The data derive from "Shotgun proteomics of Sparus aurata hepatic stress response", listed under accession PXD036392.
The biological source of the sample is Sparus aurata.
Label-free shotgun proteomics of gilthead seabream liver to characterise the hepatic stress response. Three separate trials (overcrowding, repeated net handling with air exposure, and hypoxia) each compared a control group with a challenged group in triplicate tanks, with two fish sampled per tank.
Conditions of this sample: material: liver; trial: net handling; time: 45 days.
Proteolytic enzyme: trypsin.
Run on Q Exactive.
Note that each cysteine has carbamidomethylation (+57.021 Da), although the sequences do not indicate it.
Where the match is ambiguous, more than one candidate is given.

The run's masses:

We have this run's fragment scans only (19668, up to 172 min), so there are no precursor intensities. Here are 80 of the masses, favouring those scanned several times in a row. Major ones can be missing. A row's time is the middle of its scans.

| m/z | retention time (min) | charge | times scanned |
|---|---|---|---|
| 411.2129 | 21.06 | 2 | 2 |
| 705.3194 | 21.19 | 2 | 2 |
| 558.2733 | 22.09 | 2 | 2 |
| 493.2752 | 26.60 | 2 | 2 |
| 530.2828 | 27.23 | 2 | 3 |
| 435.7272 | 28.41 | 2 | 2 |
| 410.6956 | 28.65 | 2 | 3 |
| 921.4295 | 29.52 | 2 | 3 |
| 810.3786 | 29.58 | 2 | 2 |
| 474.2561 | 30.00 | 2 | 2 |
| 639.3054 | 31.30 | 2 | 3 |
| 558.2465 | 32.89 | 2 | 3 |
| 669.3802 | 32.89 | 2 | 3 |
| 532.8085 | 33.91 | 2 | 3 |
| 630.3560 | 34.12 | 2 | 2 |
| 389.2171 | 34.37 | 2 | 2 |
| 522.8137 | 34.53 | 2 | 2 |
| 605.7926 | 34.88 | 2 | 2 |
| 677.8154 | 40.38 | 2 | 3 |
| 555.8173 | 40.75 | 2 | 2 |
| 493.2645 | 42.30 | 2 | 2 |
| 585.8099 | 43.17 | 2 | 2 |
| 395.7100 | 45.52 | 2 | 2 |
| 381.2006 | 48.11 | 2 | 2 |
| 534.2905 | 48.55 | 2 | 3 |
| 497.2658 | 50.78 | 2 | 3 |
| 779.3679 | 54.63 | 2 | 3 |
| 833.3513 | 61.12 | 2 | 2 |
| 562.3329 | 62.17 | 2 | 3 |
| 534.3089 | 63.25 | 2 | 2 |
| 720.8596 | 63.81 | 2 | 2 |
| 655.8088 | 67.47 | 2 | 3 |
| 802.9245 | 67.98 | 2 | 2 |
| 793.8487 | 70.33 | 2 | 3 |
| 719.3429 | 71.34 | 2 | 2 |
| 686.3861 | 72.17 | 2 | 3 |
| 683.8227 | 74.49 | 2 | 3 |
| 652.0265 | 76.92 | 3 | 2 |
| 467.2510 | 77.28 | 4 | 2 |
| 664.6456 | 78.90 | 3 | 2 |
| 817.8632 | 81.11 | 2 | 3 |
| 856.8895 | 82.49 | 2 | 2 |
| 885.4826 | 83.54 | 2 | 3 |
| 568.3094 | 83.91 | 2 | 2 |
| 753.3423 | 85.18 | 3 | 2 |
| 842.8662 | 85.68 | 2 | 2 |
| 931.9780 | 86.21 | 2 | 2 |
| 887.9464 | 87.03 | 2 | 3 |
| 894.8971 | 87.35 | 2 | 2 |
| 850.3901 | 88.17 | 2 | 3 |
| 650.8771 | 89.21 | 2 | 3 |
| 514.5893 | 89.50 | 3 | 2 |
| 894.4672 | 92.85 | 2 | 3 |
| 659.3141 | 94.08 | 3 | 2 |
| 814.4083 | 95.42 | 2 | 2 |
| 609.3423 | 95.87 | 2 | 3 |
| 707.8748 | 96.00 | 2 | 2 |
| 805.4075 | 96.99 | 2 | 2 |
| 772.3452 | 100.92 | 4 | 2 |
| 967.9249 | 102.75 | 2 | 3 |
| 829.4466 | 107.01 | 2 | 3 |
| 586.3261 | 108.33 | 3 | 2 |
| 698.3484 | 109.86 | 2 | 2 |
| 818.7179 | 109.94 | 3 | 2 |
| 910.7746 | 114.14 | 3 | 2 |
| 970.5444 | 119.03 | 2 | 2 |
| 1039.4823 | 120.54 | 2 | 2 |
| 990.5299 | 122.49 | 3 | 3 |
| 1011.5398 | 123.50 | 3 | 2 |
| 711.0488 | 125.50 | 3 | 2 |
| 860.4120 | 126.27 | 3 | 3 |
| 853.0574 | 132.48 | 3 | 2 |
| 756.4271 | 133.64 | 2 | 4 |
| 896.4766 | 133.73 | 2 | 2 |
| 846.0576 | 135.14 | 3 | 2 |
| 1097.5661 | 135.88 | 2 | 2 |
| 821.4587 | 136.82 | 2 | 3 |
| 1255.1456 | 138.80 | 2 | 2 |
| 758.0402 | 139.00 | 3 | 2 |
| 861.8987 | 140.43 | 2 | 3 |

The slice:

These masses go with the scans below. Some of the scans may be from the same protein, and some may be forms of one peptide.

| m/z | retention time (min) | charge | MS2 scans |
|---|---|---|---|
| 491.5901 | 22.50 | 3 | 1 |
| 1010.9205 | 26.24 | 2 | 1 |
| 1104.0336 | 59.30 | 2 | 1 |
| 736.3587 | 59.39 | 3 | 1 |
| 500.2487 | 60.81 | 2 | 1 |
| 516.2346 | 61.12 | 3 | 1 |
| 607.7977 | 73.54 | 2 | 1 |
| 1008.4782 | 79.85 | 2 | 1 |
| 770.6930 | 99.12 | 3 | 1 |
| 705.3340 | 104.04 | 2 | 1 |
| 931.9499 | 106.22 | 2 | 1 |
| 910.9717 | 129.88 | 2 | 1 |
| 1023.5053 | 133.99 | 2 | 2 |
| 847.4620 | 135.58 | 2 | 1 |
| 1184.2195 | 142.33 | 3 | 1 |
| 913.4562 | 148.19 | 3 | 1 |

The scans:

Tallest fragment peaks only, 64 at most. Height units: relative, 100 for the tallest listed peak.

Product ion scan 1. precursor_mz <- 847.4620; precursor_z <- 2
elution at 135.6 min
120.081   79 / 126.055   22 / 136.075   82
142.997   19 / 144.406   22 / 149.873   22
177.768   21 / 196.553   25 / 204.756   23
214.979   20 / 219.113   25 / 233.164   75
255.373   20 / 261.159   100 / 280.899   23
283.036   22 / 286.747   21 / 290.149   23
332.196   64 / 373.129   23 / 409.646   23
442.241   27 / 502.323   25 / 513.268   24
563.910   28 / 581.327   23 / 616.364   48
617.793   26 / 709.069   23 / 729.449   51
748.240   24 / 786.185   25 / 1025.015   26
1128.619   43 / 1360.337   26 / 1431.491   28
Proposed sequence: LFAAYNEGVINLLEK
Confidence: very likely, 90%
Fragment assignments: 502.323 [y4], 616.364 [y5], 729.449 [y6], 1128.619 [y10], 261.159 [b2], 332.196 [b3], 233.164 [a2], 219.113 [internal FA], 290.149 [internal FAA], 120.081 [immonium F], 136.075 [immonium Y]

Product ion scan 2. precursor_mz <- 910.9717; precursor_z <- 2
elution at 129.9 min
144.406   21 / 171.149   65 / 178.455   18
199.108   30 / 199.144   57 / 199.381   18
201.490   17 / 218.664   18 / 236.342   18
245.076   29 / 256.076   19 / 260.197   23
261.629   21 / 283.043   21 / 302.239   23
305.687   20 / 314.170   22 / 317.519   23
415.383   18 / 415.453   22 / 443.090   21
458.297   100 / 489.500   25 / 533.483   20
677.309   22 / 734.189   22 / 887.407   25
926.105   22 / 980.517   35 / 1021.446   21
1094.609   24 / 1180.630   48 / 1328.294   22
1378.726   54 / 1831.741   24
Proposed sequence: VVDEPTSLMDLYPTLK
Confidence: very likely, 90%
Fragment assignments: 260.197 [y2], 458.297 [y4], 980.517 [y8], 1180.630 [y10], 1378.726 [y12], 199.144 [b2], 314.170 [b3], 171.149 [a2], 199.108 [internal PT], 245.076 [internal DE]

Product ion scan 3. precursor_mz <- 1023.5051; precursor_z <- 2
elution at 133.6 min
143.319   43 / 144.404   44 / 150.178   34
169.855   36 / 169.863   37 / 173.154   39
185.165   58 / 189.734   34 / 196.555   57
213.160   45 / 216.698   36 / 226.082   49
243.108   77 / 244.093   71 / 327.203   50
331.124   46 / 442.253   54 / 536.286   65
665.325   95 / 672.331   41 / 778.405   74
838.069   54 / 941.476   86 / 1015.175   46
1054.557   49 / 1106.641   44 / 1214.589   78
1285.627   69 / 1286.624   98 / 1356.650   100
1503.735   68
Proposed sequence: VLNESFAACLYLENQFK
Confidence: near certain, 99%
Fragment assignments: 536.286 [y4], 665.325 [y5], 778.405 [y6], 941.476 [y7], 1054.557 [y8], 1214.589 [y9], 1285.627 [y10], 1356.650 [y11], 1503.735 [y12], 213.160 [b2], 327.203 [b3], 672.331 [b6-H2O], 185.165 [a2], 226.082 [internal NE-H2O], 243.108 [internal NQ], 244.093 [internal NE], 331.124 [internal NES], 1286.624 [y10 13C]

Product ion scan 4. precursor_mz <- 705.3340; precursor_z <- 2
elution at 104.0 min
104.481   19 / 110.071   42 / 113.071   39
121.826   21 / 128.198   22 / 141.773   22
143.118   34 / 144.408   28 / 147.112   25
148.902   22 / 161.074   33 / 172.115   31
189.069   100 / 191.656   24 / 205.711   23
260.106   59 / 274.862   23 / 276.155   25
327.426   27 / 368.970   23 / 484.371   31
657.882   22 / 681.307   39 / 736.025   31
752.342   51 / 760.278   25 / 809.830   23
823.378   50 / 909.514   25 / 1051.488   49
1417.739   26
Proposed sequence: GMAVDLAAFEEEK
Confidence: near certain, 99%
Fragment assignments: 147.112 [y1], 276.155 [y2], 681.307 [y5], 752.342 [y6], 823.378 [y7], 1051.488 [y9], 189.069 [b2], 260.106 [b3], 161.074 [a2]

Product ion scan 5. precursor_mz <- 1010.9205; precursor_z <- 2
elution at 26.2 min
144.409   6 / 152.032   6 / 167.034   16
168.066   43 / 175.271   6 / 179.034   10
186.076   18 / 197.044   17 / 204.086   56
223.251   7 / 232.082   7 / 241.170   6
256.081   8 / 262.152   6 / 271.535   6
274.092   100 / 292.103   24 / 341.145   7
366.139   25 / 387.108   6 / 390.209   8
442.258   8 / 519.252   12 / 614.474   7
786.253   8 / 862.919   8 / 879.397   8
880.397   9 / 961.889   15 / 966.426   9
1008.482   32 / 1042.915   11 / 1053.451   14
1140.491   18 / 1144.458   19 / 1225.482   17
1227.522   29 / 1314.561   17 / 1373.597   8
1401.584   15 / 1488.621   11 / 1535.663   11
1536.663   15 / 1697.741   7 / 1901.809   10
Proposed sequence: VDGSSSSSSSSSSSSWEQSR
Confidence: near certain, 99%
Fragment assignments: 262.152 [y2], 390.209 [y3], 519.252 [y4], 879.397 [y7], 966.426 [y8], 1053.451 [y9], 1140.491 [y10], 1227.522 [y11], 1314.561 [y12], 1401.584 [y13], 1488.621 [y14], 341.145 [b4-H2O]

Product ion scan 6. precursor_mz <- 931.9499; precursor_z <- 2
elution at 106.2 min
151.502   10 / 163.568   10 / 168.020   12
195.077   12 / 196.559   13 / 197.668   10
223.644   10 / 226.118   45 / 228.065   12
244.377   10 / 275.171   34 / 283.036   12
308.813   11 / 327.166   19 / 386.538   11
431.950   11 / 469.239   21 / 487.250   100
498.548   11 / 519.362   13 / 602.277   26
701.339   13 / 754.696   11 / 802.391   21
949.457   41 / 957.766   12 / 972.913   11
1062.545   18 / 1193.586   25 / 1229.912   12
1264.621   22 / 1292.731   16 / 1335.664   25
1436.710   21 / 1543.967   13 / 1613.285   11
Proposed sequence: NSPQTAAMLFTVDPDAGK
Confidence: near certain, 99%
Fragment assignments: 275.171 [y3], 487.250 [y5], 602.277 [y6], 701.339 [y7], 802.391 [y8], 949.457 [y9], 1062.545 [y10], 1193.586 [y11], 1264.621 [y12], 1335.664 [y13], 1436.710 [y14], 469.239 [y5-H2O], 226.118 [internal PQ], 327.166 [internal PQT]

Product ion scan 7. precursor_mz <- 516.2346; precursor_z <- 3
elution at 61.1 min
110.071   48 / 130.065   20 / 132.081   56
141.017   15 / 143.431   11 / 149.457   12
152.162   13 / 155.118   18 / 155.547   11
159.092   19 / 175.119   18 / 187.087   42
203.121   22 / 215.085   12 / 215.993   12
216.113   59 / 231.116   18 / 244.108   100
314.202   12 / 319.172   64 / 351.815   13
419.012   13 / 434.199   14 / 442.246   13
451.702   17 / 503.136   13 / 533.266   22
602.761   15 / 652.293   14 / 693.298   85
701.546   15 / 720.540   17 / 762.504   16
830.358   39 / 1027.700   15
Proposed sequence: GWVMTAAHCVDSGR
Confidence: near certain, 99%
Fragment assignments: 175.119 [y1], 319.172 [y3], 434.199 [y4], 533.266 [y5], 693.298 [y6], 830.358 [y7], 602.761 [y11^2], 652.293 [y12^2], 244.108 [b2], 216.113 [a2], 203.121 [internal VM-CO], 231.116 [internal VM], 110.071 [immonium H], 159.092 [immonium W]

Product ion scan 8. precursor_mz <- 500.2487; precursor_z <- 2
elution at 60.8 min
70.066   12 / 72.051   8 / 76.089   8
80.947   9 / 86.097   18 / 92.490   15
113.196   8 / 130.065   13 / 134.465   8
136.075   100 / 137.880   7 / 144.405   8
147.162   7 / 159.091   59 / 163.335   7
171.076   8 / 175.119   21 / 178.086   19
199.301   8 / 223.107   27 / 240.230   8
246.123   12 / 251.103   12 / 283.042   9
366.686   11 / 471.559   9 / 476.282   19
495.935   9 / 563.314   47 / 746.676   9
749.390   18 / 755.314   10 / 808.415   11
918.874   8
Proposed sequence: YSWSSTLR
Confidence: near certain, 99%
Fragment assignments: 175.119 [y1], 476.282 [y4], 563.314 [y5], 749.390 [y6], 251.103 [b2], 366.686 [y6-NH3^2], 223.107 [a2], 86.097 [immonium L/I], 136.075 [immonium Y], 159.091 [immonium W]

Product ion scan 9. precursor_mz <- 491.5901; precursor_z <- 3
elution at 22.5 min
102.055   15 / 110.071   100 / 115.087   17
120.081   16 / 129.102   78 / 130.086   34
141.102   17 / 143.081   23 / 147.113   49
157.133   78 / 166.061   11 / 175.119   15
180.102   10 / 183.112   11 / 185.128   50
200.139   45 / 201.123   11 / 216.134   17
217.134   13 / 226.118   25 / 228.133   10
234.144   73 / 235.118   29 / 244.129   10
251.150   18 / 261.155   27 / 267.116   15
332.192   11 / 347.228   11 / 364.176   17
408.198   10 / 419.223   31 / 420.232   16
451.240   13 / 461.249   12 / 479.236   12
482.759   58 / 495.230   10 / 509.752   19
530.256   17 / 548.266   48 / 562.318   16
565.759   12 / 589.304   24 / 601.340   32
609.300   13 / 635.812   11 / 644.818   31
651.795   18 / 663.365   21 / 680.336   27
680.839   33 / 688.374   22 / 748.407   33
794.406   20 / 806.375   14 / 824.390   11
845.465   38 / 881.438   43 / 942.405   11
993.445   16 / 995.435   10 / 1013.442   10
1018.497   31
Proposed sequence: IAAAQHSMTGSAISK
Confidence: near certain, 99%
Fragment assignments: 147.113 [y1], 234.144 [y2], 347.228 [y3], 562.318 [y6], 663.365 [y7], 794.406 [y8], 881.438 [y9], 1018.497 [y10], 509.752 [y10^2], 609.300 [y12^2], 644.818 [y13^2], 680.336 [y14^2], 185.128 [b2], 129.102 [y1-H2O], 130.086 [y1-NH3], 216.134 [y2-H2O], 201.123 [y4-NH3^2], 635.812 [y13-H2O^2], 157.133 [a2], 115.087 [internal AA-CO], 143.081 [internal AA], 408.198 [internal AAQH], 110.071 [immonium H], 680.839 [y14^2 13C]
Apparently also in the isolation window: NIIHGSDSVESANK (3+), giving 228.133 [b2], 261.155 [y2], 332.192 [y3], 419.223 [y4], 548.266 [y5], 824.390 [b8], 993.445 [y10]

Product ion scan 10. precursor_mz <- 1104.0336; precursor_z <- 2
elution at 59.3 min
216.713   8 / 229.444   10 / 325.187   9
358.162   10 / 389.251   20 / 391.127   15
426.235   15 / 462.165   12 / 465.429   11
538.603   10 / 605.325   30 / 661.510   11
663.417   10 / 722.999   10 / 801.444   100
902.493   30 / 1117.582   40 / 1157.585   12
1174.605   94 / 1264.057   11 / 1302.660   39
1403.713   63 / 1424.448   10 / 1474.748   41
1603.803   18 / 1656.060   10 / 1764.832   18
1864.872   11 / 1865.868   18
Proposed sequence: VGSVTCEATQGSQTPVSETLR
Confidence: near certain, 99%
Fragment assignments: 389.251 [y3], 605.325 [y5], 801.444 [y7], 902.493 [y8], 1117.582 [y10], 1174.605 [y11], 1302.660 [y12], 1403.713 [y13], 1474.748 [y14], 1603.803 [y15], 1864.872 [y17], 1157.585 [y11-NH3], 325.187 [b4-H2O], 426.235 [b5-H2O], 391.127 [internal TCE], 462.165 [internal TCEA], 1865.868 [y17 13C]

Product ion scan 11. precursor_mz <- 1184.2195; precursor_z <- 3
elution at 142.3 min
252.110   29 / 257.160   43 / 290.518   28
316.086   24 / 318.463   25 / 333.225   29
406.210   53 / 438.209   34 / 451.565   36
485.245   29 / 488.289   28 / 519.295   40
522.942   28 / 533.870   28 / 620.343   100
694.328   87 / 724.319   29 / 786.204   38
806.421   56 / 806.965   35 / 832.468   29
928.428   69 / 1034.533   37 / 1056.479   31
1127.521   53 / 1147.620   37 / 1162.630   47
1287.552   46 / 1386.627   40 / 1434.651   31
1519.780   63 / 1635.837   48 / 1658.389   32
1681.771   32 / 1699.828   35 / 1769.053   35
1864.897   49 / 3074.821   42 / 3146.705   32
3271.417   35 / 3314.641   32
Proposed sequence: HNSVAGQYAQACVQTAGQCGTDVLDLWTLMQK
Confidence: near certain, 99%
Fragment assignments: 406.210 [y3], 519.295 [y4], 620.343 [y5], 806.421 [y6], 1034.533 [y8], 1147.620 [y9], 1519.780 [y13], 1864.897 [y16], 252.110 [b2], 438.209 [b4], 694.328 [b7], 928.428 [b9], 1056.479 [b10], 1127.521 [b11], 1287.552 [b12], 1386.627 [b13], 257.160 [y2-H2O]

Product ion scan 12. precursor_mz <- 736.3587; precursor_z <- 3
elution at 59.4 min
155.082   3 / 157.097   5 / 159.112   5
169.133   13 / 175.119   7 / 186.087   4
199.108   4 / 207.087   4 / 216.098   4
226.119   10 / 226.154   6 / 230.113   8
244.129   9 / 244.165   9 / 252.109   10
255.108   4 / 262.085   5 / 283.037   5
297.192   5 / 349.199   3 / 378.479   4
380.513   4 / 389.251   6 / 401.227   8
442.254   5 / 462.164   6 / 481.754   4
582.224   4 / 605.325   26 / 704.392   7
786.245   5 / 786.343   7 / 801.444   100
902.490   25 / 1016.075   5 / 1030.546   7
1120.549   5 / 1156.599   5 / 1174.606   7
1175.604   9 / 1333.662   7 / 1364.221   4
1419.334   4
Same neutral mass as scan 10, in a different charge state and at about the same time. Shared peaks include scan 10's y3, y5, y7, y8 and y11.
Proposed sequence: VGSVTCEATQGSQTPVSETLR
Confidence: near certain, 99%
Fragment assignments: 175.119 [y1], 389.251 [y3], 605.325 [y5], 704.392 [y6], 801.444 [y7], 401.227 [y7^2], 902.490 [y8], 1030.546 [y9], 1174.606 [y11], 157.097 [b2], 244.129 [b3], 1156.599 [y11-H2O], 226.119 [b3-H2O], 786.343 [b8-H2O], 186.087 [internal QG], 199.108 [internal TP], 216.098 [internal SQ], 230.113 [internal TQ], 262.085 [internal TC], 462.164 [internal TCEA], 1175.604 [y11 13C]

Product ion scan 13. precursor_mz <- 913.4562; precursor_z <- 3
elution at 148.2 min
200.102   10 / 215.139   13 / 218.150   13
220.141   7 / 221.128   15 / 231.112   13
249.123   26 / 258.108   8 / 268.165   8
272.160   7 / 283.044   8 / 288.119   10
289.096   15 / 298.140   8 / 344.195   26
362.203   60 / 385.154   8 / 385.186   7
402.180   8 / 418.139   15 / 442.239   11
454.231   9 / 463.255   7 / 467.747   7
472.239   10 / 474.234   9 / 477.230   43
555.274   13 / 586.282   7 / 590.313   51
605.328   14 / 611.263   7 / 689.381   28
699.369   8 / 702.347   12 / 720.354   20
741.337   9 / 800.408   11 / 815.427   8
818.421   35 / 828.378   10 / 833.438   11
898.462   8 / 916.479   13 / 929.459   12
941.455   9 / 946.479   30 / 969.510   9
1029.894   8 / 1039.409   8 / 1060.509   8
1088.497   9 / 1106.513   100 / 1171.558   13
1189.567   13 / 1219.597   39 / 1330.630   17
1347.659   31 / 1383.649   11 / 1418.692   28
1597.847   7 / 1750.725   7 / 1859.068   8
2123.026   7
Proposed sequence: FTITAADLTADSLAQLCQEVLDGSAK
Confidence: near certain, 99%
Fragment assignments: 218.150 [y2], 477.230 [y5], 590.313 [y6], 689.381 [y7], 818.421 [y8], 946.479 [y9], 1106.513 [y10], 1219.597 [y11], 1347.659 [y12], 1418.692 [y13], 249.123 [b2], 362.203 [b3], 463.255 [b4], 605.328 [b6], 720.354 [b7], 833.438 [b8], 800.408 [y8-H2O], 929.459 [y9-NH3], 1088.497 [y10-H2O], 1330.630 [y12-NH3], 231.112 [b2-H2O], 344.195 [b3-H2O], 702.347 [b7-H2O], 815.427 [b8-H2O], 916.479 [b9-H2O], 1189.567 [b12-H2O], 221.128 [a2], 200.102 [internal AQ], 215.139 [internal TI], 258.108 [internal QE], 272.160 [internal SLA], 288.119 [internal TAD], 289.096 [internal CQ], 402.180 [internal QLC], 418.139 [internal CQE]

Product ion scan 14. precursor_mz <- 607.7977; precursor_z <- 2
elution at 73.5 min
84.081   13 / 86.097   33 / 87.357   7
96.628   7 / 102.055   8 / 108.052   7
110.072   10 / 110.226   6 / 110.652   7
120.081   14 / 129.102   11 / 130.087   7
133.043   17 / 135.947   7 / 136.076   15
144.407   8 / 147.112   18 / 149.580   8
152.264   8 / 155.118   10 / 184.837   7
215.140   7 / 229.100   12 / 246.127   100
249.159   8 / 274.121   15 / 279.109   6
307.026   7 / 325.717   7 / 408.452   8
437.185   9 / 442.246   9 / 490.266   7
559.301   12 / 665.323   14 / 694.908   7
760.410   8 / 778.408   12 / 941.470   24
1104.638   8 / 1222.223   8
Compared with scan 3, this peptide measures about 831.41 Da lighter. Recurring here: scan 3's y5, y6 and y7.
Proposed sequence: CLYLENQFK
Confidence: near certain, 98%
Fragment assignments: 147.112 [y1], 665.323 [y5], 778.408 [y6], 941.470 [y7], 274.121 [b2], 437.185 [b3], 129.102 [y1-H2O], 130.087 [y1-NH3], 133.043 [a1], 246.127 [a2], 84.081 [immonium K-NH3], 86.097 [immonium L/I], 102.055 [immonium E], 120.081 [immonium F], 136.076 [immonium Y]

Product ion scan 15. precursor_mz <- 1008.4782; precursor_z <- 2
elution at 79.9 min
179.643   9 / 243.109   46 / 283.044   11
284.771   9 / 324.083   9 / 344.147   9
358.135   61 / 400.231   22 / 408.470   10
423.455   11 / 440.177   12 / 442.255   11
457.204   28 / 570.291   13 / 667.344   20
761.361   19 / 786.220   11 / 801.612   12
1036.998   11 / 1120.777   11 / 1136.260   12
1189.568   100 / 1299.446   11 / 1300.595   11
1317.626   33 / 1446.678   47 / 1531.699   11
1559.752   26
Proposed sequence: NQDVIEQPMTVETMPQR
Confidence: near certain, 99%
Fragment assignments: 400.231 [y3], 761.361 [y6], 1189.568 [y10], 1317.626 [y11], 1446.678 [y12], 1559.752 [y13], 243.109 [b2], 358.135 [b3], 457.204 [b4], 570.291 [b5], 1300.595 [y11-NH3], 440.177 [b4-NH3]

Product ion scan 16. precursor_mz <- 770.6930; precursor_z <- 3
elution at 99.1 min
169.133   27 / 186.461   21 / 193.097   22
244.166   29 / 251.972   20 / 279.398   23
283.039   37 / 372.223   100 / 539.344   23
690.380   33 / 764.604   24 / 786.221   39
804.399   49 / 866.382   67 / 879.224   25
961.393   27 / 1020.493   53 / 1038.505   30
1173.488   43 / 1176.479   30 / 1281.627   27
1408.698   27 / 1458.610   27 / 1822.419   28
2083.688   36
Proposed sequence: YYVHGIASFVSGYGCNYPQK
Confidence: very likely, 90%
Fragment assignments: 372.223 [y3], 866.382 [y7], 1173.488 [y10], 804.399 [b7], 1038.505 [b9], 1281.627 [b12], 1020.493 [b9-H2O]

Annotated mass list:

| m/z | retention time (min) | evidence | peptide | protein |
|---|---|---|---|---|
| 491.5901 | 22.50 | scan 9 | IAAAQHSMTGSAISK | si:ch211-200p22.4 |
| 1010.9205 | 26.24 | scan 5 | VDGSSSSSSSSSSSSWEQSR | a variant or close relative of Ig-like domain-containing protein (A0A671TI55) |
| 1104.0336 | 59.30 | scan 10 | VGSVTCEATQGSQTPVSETLR | Ig-like domain-containing protein (A0A671TI55) |
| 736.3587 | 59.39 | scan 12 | VGSVTCEATQGSQTPVSETLR | Ig-like domain-containing protein (A0A671TI55) |
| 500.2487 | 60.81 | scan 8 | YSWSSTLR | Ig-like domain-containing protein (A0A671TI55) |
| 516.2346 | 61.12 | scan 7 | GWVMTAAHCVDSGR | CELA1 |
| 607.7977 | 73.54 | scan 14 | CLYLENQFK | Glutathione S-transferase rho (A0A671U158) |
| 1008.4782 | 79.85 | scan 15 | NQDVIEQPMTVETMPQR | ARSD |
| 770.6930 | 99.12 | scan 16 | YYVHGIASFVSGYGCNYPQK | CELA1 |
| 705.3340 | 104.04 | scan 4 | GMAVDLAAFEEEK | AARS |
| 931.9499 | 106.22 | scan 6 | NSPQTAAMLFTVDPDAGK | AARS |
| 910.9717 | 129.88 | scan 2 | VVDEPTSLMDLYPTLK | ARSD |
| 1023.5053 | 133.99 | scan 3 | VLNESFAACLYLENQFK | Glutathione S-transferase rho (A0A671U158) |
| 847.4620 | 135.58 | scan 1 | LFAAYNEGVINLLEK | si:ch211-200p22.4 |
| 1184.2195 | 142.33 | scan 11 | HNSVAGQYAQACVQTAGQCGTDVLDLWTLMQK | IAH1 |
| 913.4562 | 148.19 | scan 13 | FTITAADLTADSLAQLCQEVLDGSAK | Protein disulfide-isomerase (A0A671XF93) |

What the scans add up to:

- Scans 1 and 9: 2 peptides of Phosphatidylinositol-binding clathrin assembly protein (si:ch211-200p22.4, A0A671W062). These scans cover residues 10-24 and 207-221 of its 632 residues.
- Scans 2 and 15: 2 peptides of Arylsulfatase D (ARSD, A0A671Z4E4). These scans cover residues 250-266 and 397-412 of its 594 residues.
- Scans 3 and 14: 2 peptides of Glutathione S-transferase rho (LOC115579343, A0A671U158). These scans cover residues 137-153 of its 296 residues.
- Scans 4 and 6: 2 peptides of Alanine--tRNA ligase (AARS, A0A671VHR4). These scans cover residues 441-453 and 889-906 of its 974 residues.
- Scans 5, 8, 10 and 12: 3 peptides of Ig-like domain-containing protein (A0A671TI55) or of its close relatives.
- Scans 7 and 16: 2 peptides of pancreatic elastase (CELA1, A0A671UE78). These scans cover residues 69-82 and 230-249 of its 268 residues.